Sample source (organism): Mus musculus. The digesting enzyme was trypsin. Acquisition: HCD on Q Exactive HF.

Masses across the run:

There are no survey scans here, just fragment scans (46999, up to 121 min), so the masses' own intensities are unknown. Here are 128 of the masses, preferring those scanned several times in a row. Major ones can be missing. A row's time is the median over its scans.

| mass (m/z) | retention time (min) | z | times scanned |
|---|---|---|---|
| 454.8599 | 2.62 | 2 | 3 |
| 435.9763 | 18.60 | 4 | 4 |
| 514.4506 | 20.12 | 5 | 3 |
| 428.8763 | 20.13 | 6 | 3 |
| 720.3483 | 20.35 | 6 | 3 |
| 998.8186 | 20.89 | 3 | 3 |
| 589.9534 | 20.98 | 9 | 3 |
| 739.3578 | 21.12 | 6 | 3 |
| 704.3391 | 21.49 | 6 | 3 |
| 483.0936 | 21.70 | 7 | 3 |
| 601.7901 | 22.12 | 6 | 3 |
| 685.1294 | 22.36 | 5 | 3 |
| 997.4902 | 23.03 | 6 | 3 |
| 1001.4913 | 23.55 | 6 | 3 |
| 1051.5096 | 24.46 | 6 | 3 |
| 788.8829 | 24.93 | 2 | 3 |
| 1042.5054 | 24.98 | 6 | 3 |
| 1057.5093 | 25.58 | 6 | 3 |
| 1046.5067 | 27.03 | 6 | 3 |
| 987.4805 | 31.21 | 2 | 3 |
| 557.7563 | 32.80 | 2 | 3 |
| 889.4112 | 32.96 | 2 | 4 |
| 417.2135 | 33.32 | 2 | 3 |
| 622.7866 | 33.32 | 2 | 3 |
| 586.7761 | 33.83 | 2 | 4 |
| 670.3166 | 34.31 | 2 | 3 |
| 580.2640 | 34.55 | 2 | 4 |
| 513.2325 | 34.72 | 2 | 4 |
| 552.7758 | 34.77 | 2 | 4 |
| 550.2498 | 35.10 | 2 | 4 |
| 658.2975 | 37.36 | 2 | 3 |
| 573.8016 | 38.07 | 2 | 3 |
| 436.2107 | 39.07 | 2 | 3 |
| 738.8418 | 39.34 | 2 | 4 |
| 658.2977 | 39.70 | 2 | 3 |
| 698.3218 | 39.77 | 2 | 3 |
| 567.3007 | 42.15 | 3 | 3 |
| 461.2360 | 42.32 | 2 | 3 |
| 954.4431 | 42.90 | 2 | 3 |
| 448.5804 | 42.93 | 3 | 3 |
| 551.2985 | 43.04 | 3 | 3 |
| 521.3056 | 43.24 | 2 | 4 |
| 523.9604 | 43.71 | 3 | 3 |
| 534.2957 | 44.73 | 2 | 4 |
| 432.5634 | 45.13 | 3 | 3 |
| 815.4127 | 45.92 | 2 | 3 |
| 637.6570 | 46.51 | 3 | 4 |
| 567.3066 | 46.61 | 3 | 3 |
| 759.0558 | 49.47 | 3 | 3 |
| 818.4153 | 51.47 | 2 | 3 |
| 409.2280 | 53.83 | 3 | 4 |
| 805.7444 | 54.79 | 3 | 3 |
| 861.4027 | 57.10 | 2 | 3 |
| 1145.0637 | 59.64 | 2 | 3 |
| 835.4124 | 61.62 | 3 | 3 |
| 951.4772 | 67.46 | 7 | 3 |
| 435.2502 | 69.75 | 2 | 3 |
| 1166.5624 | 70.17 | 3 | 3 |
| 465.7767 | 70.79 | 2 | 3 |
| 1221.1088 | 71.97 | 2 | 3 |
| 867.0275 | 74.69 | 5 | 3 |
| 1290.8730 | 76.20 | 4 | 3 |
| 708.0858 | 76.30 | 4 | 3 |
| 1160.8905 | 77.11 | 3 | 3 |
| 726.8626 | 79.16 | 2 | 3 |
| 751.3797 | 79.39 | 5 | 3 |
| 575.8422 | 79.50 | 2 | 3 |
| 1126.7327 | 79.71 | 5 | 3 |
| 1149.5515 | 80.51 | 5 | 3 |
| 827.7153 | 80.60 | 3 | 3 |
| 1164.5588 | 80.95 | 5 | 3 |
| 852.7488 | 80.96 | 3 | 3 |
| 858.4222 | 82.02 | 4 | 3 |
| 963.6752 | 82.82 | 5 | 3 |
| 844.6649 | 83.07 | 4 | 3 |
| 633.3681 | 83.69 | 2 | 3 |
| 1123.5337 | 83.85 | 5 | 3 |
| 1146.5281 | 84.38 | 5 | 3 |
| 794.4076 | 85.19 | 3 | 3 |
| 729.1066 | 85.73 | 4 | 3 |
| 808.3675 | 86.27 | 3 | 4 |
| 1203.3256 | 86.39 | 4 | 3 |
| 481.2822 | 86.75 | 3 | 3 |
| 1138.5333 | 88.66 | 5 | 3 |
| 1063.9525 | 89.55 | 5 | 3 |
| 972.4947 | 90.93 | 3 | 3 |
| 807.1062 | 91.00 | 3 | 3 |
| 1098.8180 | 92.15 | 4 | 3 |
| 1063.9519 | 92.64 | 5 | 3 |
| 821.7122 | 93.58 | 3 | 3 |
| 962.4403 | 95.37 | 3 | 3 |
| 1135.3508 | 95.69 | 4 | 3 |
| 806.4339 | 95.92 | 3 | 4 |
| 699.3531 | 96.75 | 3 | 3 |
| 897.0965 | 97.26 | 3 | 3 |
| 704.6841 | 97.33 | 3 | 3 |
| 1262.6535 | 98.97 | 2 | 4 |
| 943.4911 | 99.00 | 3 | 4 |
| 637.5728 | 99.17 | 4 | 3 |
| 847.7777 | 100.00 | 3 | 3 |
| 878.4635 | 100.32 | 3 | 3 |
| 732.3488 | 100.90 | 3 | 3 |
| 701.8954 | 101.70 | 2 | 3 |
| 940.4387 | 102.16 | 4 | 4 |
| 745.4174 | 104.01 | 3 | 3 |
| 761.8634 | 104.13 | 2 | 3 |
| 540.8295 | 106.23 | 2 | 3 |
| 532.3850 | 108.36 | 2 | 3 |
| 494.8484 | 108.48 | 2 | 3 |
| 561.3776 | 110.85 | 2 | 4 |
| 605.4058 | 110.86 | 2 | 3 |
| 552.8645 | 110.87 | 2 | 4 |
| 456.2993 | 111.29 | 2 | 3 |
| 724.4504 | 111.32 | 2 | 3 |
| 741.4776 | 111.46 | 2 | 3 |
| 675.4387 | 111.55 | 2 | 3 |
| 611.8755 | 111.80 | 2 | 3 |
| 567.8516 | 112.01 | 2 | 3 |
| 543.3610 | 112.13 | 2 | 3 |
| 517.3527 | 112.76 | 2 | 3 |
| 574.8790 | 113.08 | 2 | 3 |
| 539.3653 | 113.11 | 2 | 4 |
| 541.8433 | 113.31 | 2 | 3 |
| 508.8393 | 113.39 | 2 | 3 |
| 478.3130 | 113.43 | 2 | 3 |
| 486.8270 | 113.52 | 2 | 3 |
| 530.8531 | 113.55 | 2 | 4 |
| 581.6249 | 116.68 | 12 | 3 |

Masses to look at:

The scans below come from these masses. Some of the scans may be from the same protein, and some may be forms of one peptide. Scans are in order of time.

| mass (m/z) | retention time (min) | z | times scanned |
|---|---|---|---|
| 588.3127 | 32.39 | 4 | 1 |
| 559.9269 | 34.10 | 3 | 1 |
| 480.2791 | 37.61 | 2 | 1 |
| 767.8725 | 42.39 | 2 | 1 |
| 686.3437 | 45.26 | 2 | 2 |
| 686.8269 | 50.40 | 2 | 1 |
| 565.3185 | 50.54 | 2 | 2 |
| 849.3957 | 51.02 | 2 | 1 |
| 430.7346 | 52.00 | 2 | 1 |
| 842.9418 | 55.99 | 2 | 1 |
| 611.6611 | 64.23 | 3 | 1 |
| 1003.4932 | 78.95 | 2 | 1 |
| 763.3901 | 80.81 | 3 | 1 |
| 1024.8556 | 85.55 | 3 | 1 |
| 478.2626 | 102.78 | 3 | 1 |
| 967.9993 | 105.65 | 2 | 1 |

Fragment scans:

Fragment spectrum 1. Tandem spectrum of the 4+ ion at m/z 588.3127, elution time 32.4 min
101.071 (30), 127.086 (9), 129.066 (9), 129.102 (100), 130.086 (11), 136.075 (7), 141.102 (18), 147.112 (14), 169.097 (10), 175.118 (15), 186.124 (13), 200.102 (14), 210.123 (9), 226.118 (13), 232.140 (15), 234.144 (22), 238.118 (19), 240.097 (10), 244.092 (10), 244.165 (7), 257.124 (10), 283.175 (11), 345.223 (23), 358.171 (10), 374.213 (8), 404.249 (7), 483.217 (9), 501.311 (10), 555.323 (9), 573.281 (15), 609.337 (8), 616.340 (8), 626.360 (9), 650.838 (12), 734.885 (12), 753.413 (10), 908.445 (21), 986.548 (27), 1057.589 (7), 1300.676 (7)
Hits:
- GKQQLAQQPAN[Deamidated]GAAPLKEDAVSK (prob. 85%)
Matched peaks:
101.071 30 imm. Q
127.086 9 none
129.066 9 none
129.102 100 y1-18
130.086 11 y1-17
136.075 7 none
141.102 18 none
147.112 14 y1
169.097 10 b2-17
175.118 15 none
186.124 13 b2
200.102 14 int GAA
210.123 9 none
226.118 13 none
232.140 15 none
234.144 22 y2
238.118 19 none
240.097 10 none
244.092 10 int AN[Deamidated]G
244.165 7 none
257.124 10 none
283.175 11 none
345.223 23 none
358.171 10 none
374.213 8 none
404.249 7 y4
483.217 9 int PAN[Deamidated]GAA
501.311 10 none
555.323 9 b5
573.281 15 none
609.337 8 b6-17
616.340 8 none
626.360 9 b6
650.838 12 y13(2+)
734.885 12 y15(2+)
753.413 10 none
908.445 21 none
986.548 27 y9
1057.589 7 y10
1300.676 7 y13

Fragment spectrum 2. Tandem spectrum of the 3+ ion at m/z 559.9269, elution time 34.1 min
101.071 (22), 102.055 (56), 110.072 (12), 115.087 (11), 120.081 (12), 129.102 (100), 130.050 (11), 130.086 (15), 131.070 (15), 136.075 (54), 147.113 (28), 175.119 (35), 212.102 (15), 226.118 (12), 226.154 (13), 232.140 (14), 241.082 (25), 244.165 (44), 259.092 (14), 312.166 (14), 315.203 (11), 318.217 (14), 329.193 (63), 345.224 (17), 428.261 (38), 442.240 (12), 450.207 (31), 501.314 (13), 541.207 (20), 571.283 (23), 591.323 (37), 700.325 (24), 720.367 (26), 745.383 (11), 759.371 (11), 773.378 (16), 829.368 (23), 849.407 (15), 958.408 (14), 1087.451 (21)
Hits:
- GREVEEEEEYVGPR (prob. 99%)
Matched peaks:
101.071 22 none
102.055 56 imm. E
110.072 12 none
115.087 11 none
120.081 12 none
129.102 100 none
130.050 11 none
130.086 15 none
131.070 15 none
136.075 54 imm. Y
147.113 28 none
175.119 35 y1
212.102 15 none
226.118 12 none
226.154 13 none
232.140 14 none
241.082 25 int EE-18
244.165 44 none
259.092 14 int EE
312.166 14 y3-17
315.203 11 none
318.217 14 none
329.193 63 y3
345.224 17 none
428.261 38 y4
442.240 12 b4
450.207 31 none
501.314 13 none
541.207 20 none
571.283 23 b5
591.323 37 y5
700.325 24 b6
720.367 26 y6
745.383 11 none
759.371 11 none
773.378 16 none
829.368 23 b7
849.407 15 y7
958.408 14 b8
1087.451 21 b9

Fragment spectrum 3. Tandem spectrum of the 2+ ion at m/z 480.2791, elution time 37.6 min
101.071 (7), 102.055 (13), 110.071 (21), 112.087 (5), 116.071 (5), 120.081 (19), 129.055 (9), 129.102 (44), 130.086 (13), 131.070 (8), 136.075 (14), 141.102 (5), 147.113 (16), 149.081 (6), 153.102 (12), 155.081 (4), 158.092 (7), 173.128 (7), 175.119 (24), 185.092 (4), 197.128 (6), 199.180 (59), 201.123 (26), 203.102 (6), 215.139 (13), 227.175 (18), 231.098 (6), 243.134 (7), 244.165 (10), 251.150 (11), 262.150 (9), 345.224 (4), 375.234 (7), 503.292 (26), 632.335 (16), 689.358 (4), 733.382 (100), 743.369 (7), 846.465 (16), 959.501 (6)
Hits:
- LLTEQLSR (prob. 99%)
Matched peaks:
101.071 7 imm. Q
102.055 13 imm. E
110.071 21 none
112.087 5 imm. R-17
116.071 5 none
120.081 19 none
129.055 9 none
129.102 44 none
130.086 13 none
131.070 8 none
136.075 14 none
141.102 5 none
147.113 16 none
149.081 6 none
153.102 12 none
155.081 4 none
158.092 7 y1-17
173.128 7 int LS-28
175.119 24 y1
185.092 4 none
197.128 6 int LT-18
199.180 59 a2
201.123 26 int LS
203.102 6 int TE-28
215.139 13 int LT
227.175 18 b2
231.098 6 int TE
243.134 7 none
244.165 10 none
251.150 11 none
262.150 9 y2
345.224 4 none
375.234 7 y3
503.292 26 y4
632.335 16 y5
689.358 4 none
733.382 100 y6
743.369 7 none
846.465 16 y7
959.501 6 none

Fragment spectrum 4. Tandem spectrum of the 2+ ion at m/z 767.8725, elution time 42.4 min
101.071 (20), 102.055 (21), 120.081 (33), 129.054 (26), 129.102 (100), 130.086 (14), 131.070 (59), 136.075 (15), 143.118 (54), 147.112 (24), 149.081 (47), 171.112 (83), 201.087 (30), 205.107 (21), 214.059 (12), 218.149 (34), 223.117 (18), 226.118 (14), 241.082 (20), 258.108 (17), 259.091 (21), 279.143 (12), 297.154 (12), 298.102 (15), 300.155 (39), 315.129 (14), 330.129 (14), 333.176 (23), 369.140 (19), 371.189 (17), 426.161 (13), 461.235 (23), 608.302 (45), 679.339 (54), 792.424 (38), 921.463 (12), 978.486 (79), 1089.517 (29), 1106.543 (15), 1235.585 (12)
Hits:
- VAEEQGELAFQDAK (prob. 99%)
Matched peaks:
101.071 20 imm. Q
102.055 21 imm. E
120.081 33 imm. F
129.054 26 none
129.102 100 y1-18
130.086 14 y1-17
131.070 59 none
136.075 15 none
143.118 54 a2
147.112 24 y1
149.081 47 none
171.112 83 b2
201.087 30 int AE
205.107 21 none
214.059 12 none
218.149 34 y2
223.117 18 none
226.118 14 none
241.082 20 int EE-18
258.108 17 int EQ
259.091 21 int EE
279.143 12 none
297.154 12 none
298.102 15 none
300.155 39 b3
315.129 14 int EQG
330.129 14 int AEE
333.176 23 y3
369.140 19 none
371.189 17 int GELA
426.161 13 none
461.235 23 y4
608.302 45 y5
679.339 54 y6
792.424 38 y7
921.463 12 y8
978.486 79 y9
1089.517 29 y10-17
1106.543 15 y10
1235.585 12 y11

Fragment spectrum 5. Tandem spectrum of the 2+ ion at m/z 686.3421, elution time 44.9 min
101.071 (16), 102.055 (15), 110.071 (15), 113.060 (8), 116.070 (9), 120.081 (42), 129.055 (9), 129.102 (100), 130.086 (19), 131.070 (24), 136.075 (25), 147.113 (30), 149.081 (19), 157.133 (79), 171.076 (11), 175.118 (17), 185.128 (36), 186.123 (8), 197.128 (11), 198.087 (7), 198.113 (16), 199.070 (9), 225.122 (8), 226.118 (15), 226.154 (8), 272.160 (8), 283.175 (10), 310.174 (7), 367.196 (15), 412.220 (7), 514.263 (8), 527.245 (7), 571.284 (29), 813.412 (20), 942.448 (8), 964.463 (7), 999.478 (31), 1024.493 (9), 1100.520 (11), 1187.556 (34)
Hits:
- ALSTGEK[Glutaryl]GFGYK (prob. 90%)
Matched peaks:
101.071 16 none
102.055 15 imm. E
110.071 15 none
113.060 8 none
116.070 9 none
120.081 42 imm. F
129.055 9 none
129.102 100 y1-18
130.086 19 y1-17
131.070 24 none
136.075 25 imm. Y
147.113 30 y1
149.081 19 none
157.133 79 a2
171.076 11 none
175.118 17 none
185.128 36 b2
186.123 8 none
197.128 11 none
198.087 7 none
198.113 16 none
199.070 9 none
225.122 8 none
226.118 15 none
226.154 8 none
272.160 8 b3
283.175 10 none
310.174 7 y2
367.196 15 y3
412.220 7 b5-18
514.263 8 y4
527.245 7 none
571.284 29 y5
813.412 20 y6
942.448 8 y7
964.463 7 none
999.478 31 y8
1024.493 9 none
1100.520 11 y9
1187.556 34 y10

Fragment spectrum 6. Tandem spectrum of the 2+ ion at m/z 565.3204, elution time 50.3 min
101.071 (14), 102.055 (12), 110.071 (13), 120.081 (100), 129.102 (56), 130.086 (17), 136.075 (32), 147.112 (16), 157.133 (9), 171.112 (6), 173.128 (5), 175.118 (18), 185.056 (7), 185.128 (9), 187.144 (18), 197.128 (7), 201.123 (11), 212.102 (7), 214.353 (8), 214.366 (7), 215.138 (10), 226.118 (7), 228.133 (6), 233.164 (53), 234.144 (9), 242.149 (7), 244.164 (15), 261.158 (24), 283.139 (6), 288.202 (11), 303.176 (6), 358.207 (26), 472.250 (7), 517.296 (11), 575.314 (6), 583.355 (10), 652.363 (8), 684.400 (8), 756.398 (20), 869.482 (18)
Hits:
- LFIGNLNPNK (prob. 99%)
Matched peaks:
101.071 14 none
102.055 12 none
110.071 13 none
120.081 100 imm. F
129.102 56 y1-18
130.086 17 y1-17
136.075 32 none
147.112 16 y1
157.133 9 none
171.112 6 int IG
173.128 5 none
175.118 18 none
185.056 7 none
185.128 9 none
187.144 18 none
197.128 7 none
201.123 11 none
212.102 7 int NP
214.353 8 none
214.366 7 none
215.138 10 none
226.118 7 none
228.133 6 int NL
233.164 53 a2
234.144 9 none
242.149 7 none
244.164 15 none
261.158 24 b2
283.139 6 none
288.202 11 none
303.176 6 none
358.207 26 y3
472.250 7 y4
517.296 11 none
575.314 6 none
583.355 10 none
652.363 8 none
684.400 8 none
756.398 20 y7
869.482 18 b8

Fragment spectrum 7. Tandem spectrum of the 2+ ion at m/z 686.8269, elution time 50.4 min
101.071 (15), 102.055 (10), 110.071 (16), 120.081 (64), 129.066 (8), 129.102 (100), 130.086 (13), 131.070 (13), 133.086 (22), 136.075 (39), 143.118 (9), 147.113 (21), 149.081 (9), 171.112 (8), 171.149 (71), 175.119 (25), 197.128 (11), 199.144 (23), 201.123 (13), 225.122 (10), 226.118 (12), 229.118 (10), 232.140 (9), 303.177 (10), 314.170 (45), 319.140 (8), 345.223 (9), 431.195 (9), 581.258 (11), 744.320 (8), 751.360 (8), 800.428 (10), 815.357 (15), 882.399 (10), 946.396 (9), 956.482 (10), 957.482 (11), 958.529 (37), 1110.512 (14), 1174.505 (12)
Hits:
- VVDLMAYM[Oxidation]ASKE (prob. 99%)
Matched peaks:
101.071 15 none
102.055 10 imm. E
110.071 16 none
120.081 64 none
129.066 8 none
129.102 100 none
130.086 13 none
131.070 13 none
133.086 22 none
136.075 39 imm. Y
143.118 9 none
147.113 21 none
149.081 9 none
171.112 8 none
171.149 71 a2
175.119 25 none
197.128 11 none
199.144 23 b2
201.123 13 none
225.122 10 none
226.118 12 none
229.118 10 none
232.140 9 none
303.177 10 none
314.170 45 b3
319.140 8 none
345.223 9 none
431.195 9 int DLMA
581.258 11 y5
744.320 8 y6
751.360 8 y7-64
800.428 10 none
815.357 15 y7
882.399 10 y8-64
946.396 9 y8
956.482 10 none
957.482 11 none
958.529 37 none
1110.512 14 y10-64
1174.505 12 y10

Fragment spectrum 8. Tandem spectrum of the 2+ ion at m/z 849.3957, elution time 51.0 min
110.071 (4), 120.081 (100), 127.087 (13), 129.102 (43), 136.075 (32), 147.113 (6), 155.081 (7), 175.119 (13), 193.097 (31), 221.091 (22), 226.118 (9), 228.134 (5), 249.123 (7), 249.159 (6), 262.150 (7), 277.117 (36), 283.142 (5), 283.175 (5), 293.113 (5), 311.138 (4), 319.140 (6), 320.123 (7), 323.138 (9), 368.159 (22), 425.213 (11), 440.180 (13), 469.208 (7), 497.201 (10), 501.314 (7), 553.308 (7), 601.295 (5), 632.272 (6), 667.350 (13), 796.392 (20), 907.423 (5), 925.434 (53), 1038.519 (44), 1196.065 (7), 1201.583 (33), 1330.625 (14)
Hits:
- GYFEYIEENKYSR (prob. 99%)
Matched peaks:
110.071 4 none
120.081 100 imm. F
127.087 13 none
129.102 43 none
136.075 32 imm. Y
147.113 6 none
155.081 7 none
175.119 13 y1
193.097 31 a2
221.091 22 b2
226.118 9 none
228.134 5 none
249.123 7 int FE-28
249.159 6 none
262.150 7 y2
277.117 36 int FE
283.142 5 int YF-28
283.175 5 none
293.113 5 int EY
311.138 4 int YF
319.140 6 none
320.123 7 none
323.138 9 none
368.159 22 b3
425.213 11 y3
440.180 13 int YFE
469.208 7 a4
497.201 10 b4
501.314 7 none
553.308 7 y4
601.295 5 y9(2+)
632.272 6 none
667.350 13 y5
796.392 20 y6
907.423 5 y7-18
925.434 53 y7
1038.519 44 y8
1196.065 7 none
1201.583 33 y9
1330.625 14 y10

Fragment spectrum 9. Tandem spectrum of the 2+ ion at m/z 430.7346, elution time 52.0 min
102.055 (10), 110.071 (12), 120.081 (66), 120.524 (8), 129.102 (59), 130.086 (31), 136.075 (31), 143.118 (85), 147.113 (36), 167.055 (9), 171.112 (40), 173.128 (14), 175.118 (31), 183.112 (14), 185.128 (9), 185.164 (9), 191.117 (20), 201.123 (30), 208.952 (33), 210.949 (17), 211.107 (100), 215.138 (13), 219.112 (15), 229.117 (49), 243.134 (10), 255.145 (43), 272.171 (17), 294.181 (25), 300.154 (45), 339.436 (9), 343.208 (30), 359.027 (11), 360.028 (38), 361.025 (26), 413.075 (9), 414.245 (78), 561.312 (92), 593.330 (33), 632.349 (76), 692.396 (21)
Hits:
- [Acetyl]-SVAFAAPR (prob. 99%)
Matched peaks:
102.055 10 a1
110.071 12 none
120.081 66 imm. F
120.524 8 none
129.102 59 none
130.086 31 none
136.075 31 none
143.118 85 int VA-28
147.113 36 none
167.055 9 none
171.112 40 int VA
173.128 14 none
175.118 31 y1
183.112 14 none
185.128 9 none
185.164 9 none
191.117 20 int AF-28
201.123 30 a2
208.952 33 none
210.949 17 none
211.107 100 b2-18
215.138 13 none
219.112 15 int AF
229.117 49 b2
243.134 10 none
255.145 43 y2-17
272.171 17 y2
294.181 25 none
300.154 45 b3
339.436 9 none
343.208 30 y3
359.027 11 none
360.028 38 none
361.025 26 none
413.075 9 none
414.245 78 y4
561.312 92 y5
593.330 33 none
632.349 76 y6
692.396 21 none

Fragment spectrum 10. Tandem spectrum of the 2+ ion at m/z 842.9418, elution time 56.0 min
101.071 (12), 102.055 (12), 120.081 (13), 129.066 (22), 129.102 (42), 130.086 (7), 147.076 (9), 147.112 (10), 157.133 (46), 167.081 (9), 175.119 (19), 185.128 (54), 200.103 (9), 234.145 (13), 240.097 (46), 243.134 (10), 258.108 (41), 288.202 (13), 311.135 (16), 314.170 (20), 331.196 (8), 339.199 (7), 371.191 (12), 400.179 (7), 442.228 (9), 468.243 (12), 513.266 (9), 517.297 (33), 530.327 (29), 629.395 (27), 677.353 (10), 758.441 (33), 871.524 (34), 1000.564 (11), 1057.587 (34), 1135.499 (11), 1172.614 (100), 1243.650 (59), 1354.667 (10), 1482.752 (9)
Hits:
- ALEEANADLEVK[Glutaryl]IR (prob. 90%)
Matched peaks:
101.071 12 none
102.055 12 imm. E
120.081 13 none
129.066 22 none
129.102 42 none
130.086 7 none
147.076 9 none
147.112 10 none
157.133 46 a2
167.081 9 none
175.119 19 y1
185.128 54 b2
200.103 9 none
234.145 13 none
240.097 46 none
243.134 10 none
258.108 41 none
288.202 13 y2
311.135 16 none
314.170 20 b3
331.196 8 none
339.199 7 none
371.191 12 none
400.179 7 none
442.228 9 none
468.243 12 none
513.266 9 none
517.297 33 none
530.327 29 y3
629.395 27 y4
677.353 10 y11-18(2+)
758.441 33 y5
871.524 34 y6
1000.564 11 none
1057.587 34 y8
1135.499 11 none
1172.614 100 none
1243.650 59 none
1354.667 10 none
1482.752 9 y12-18

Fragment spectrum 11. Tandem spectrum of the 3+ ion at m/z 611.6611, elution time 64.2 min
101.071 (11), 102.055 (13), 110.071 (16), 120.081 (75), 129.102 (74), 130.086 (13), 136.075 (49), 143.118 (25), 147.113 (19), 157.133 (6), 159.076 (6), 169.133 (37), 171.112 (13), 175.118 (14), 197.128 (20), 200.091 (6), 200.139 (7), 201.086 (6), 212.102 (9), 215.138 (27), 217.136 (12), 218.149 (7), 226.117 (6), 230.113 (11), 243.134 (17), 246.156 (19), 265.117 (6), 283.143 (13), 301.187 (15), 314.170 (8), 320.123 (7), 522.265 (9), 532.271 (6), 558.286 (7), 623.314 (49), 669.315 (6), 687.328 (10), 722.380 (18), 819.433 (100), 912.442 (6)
Hits:
- AVTQSAEITIPVTFEAR (prob. 99%)
Matched peaks:
101.071 11 imm. Q
102.055 13 imm. E
110.071 16 none
120.081 75 imm. F
129.102 74 none
130.086 13 none
136.075 49 none
143.118 25 a2
147.113 19 none
157.133 6 none
159.076 6 int SA
169.133 37 int PV-28
171.112 13 b2
175.118 14 y1
197.128 20 int PV
200.091 6 none
200.139 7 none
201.086 6 int AE
212.102 9 int TQ-18
215.138 27 int IT
217.136 12 none
218.149 7 none
226.117 6 none
230.113 11 int TQ
243.134 17 int EI
246.156 19 y2
265.117 6 none
283.143 13 none
301.187 15 none
314.170 8 int AEI
320.123 7 none
522.265 9 y4
532.271 6 none
558.286 7 b6
623.314 49 y5
669.315 6 b7-18
687.328 10 b7
722.380 18 y6
819.433 100 y7
912.442 6 none

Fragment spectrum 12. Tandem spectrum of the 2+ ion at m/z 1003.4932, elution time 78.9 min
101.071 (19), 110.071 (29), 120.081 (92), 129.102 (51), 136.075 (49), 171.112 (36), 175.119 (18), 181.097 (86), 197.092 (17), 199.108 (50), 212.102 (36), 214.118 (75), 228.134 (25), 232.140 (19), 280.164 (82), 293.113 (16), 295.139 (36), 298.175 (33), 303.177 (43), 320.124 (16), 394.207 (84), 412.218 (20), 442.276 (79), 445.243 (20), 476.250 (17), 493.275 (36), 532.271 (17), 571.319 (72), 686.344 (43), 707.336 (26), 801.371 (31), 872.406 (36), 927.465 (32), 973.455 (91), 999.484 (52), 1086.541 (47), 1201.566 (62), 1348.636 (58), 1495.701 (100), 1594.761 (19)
Hits:
- VNPTVFFDITADDEPLGR (prob. 99%)
Matched peaks:
101.071 19 none
110.071 29 none
120.081 92 imm. F
129.102 51 none
136.075 49 none
171.112 36 int LG
175.119 18 y1
181.097 86 int PT-18
197.092 17 b2-17
199.108 50 int PT
212.102 36 int NP
214.118 75 b2
228.134 25 none
232.140 19 y2
280.164 82 int PTV-18
293.113 16 none
295.139 36 none
298.175 33 int PTV
303.177 43 none
320.124 16 none
394.207 84 b4-18
412.218 20 b4
442.276 79 y4
445.243 20 int PTVF
476.250 17 none
493.275 36 b5-18
532.271 17 none
571.319 72 y5
686.344 43 y6
707.336 26 int PTVFFD
801.371 31 y7
872.406 36 y8
927.465 32 none
973.455 91 y9
999.484 52 none
1086.541 47 y10
1201.566 62 y11
1348.636 58 y12
1495.701 100 y13
1594.761 19 y14

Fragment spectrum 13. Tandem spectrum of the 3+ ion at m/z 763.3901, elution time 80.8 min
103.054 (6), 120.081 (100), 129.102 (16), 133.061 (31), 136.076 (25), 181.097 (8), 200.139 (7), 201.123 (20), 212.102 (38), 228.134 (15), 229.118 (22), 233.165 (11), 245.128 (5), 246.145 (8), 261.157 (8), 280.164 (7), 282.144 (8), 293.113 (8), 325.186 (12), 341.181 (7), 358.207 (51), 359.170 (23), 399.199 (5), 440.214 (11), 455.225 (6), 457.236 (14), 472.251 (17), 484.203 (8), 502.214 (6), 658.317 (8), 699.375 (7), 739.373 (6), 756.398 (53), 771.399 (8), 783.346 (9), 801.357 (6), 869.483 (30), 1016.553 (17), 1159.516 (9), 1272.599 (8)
Against scan 6, the neutral mass is about 1158.52 Da heavier. Shared peaks include that scan's y3, y4 and y7.
Hits:
- VEGSEPTTPFNLFIGNLNPNK (prob. 99%)
Matched peaks:
103.054 6 none
120.081 100 imm. F
129.102 16 y1-18
133.061 31 none
136.076 25 none
181.097 8 none
200.139 7 int NL-28
201.123 20 a2
212.102 38 int NP
228.134 15 int NL
229.118 22 b2
233.165 11 none
245.128 5 int PF
246.145 8 none
261.157 8 y2
280.164 7 none
282.144 8 none
293.113 8 none
325.186 12 int LNP
341.181 7 y3-17
358.207 51 y3
359.170 23 int PFN
399.199 5 int GNLN
440.214 11 none
455.225 6 y4-17
457.236 14 none
472.251 17 y4
484.203 8 b5-18
502.214 6 b5
658.317 8 int PTTPFN
699.375 7 y6
739.373 6 y7-17
756.398 53 y7
771.399 8 none
783.346 9 b8-18
801.357 6 b8
869.483 30 y8
1016.553 17 y9
1159.516 9 b11
1272.599 8 b12

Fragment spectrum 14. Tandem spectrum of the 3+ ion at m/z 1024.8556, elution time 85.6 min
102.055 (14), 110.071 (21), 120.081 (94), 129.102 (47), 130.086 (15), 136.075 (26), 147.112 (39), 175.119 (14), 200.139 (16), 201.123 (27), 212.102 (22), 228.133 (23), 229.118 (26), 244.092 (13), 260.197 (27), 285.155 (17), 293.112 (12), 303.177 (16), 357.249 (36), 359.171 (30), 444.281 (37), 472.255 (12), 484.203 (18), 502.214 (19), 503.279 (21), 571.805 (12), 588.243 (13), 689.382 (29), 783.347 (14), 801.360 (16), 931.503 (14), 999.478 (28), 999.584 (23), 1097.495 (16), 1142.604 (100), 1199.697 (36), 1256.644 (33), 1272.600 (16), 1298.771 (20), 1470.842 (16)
Hits:
- VEGSEPTTPFNLFIGNLNPNK[Glutaryl]SVNELK (prob. 40%)
Matched peaks:
102.055 14 imm. E
110.071 21 none
120.081 94 imm. F
129.102 47 y1-18
130.086 15 y1-17
136.075 26 none
147.112 39 y1
175.119 14 none
200.139 16 int NL-28
201.123 27 a2
212.102 22 int NP
228.133 23 int NL
229.118 26 b2
244.092 13 int NE
260.197 27 y2
285.155 17 int IGN
293.112 12 none
303.177 16 none
357.249 36 none
359.171 30 int PFN
444.281 37 none
472.255 12 int PFNL
484.203 18 b5-18
502.214 19 b5
503.279 21 y4
571.805 12 y9(2+)
588.243 13 none
689.382 29 y6
783.347 14 b8-18
801.360 16 b8
931.503 14 y7
999.478 28 none
999.584 23 none
1097.495 16 none
1142.604 100 y9
1199.697 36 none
1256.644 33 y10
1272.600 16 b12
1298.771 20 none
1470.842 16 none

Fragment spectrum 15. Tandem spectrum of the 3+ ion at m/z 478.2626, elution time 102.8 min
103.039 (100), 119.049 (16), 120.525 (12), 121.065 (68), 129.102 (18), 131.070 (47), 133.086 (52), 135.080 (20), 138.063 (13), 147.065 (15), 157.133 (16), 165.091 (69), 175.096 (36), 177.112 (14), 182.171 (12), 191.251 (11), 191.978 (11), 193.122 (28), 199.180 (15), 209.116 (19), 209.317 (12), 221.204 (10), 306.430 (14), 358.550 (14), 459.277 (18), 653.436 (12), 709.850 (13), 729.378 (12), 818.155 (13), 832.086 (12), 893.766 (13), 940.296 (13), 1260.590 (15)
Hits: unknown

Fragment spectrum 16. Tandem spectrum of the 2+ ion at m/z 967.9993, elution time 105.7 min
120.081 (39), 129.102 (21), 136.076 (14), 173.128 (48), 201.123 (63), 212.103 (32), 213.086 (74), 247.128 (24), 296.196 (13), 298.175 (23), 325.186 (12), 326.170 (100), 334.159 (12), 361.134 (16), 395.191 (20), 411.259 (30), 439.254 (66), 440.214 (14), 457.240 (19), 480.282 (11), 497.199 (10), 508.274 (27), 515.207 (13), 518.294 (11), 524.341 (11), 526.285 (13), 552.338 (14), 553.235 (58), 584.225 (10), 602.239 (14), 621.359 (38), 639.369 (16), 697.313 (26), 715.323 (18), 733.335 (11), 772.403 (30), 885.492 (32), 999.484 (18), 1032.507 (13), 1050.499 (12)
Hits:
- SSADTASIFGIIPDIISLD (prob. 90%)
Matched peaks:
120.081 39 imm. F
129.102 21 none
136.076 14 none
173.128 48 none
201.123 63 none
212.103 32 none
213.086 74 none
247.128 24 y2
296.196 13 none
298.175 23 none
325.186 12 none
326.170 100 int IPD
334.159 12 y3
361.134 16 b4
395.191 20 none
411.259 30 none
439.254 66 int IIPD
440.214 14 none
457.240 19 none
480.282 11 none
497.199 10 none
508.274 27 none
515.207 13 b6-18
518.294 11 none
524.341 11 none
526.285 13 int PDIIS
552.338 14 none
553.235 58 none
584.225 10 none
602.239 14 b7-18
621.359 38 none
639.369 16 int PDIISL
697.313 26 none
715.323 18 b8-18
733.335 11 b8
772.403 30 y7
885.492 32 y8
999.484 18 none
1032.507 13 b11-18
1050.499 12 b11

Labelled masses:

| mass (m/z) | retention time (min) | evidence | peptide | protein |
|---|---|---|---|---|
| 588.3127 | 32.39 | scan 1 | GKQQLAQQPAN[Deamidated]GAAPLKEDAVSK | Nop2 |
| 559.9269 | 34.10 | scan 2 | GREVEEEEEYVGPR | Bysl |
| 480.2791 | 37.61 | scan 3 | LLTEQLSR | Pcnt |
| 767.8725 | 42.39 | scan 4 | VAEEQGELAFQDAK | Krt80 (or a close relative), a contaminant |
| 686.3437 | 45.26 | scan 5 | ALSTGEK[Glutaryl]GFGYK | Ppia |
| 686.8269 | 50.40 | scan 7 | VVDLMAYM[Oxidation]ASKE | Gapdh |
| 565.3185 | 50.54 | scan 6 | LFIGNLNPNK | Ncl |
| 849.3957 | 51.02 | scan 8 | GYFEYIEENKYSR | Hnrnpu |
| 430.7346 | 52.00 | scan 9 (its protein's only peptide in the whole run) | [Acetyl]-SVAFAAPR | Ss18 (rests on one peptide) |
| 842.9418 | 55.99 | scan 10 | ALEEANADLEVK[Glutaryl]IR | KRT14 of Homo sapiens (or a close relative), a contaminant |
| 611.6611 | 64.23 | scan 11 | AVTQSAEITIPVTFEAR | Hspb1 |
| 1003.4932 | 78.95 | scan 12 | VNPTVFFDITADDEPLGR | Ppia |
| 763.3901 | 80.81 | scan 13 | VEGSEPTTPFNLFIGNLNPNK | Ncl |
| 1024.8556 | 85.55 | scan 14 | VEGSEPTTPFNLFIGNLNPNK[Glutaryl]SVNELK (only a guess) | Ncl, if the peptide is right |
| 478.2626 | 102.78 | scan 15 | unknown | - |
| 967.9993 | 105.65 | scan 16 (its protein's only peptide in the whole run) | SSADTASIFGIIPDIISLD | Pias1 (rests on one peptide) |

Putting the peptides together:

- Scans 5 and 12: 2 peptides of Peptidyl-prolyl cis-trans isomerase A (Ppia, P17742). These scans cover residues 2-19 and 38-49 of its 164 residues.
- Scans 6 and 13: 2 peptides of Nucleolin (Ncl, P09405). These scans cover residues 300-320 of its 707 residues. Scan 14 may belong here too.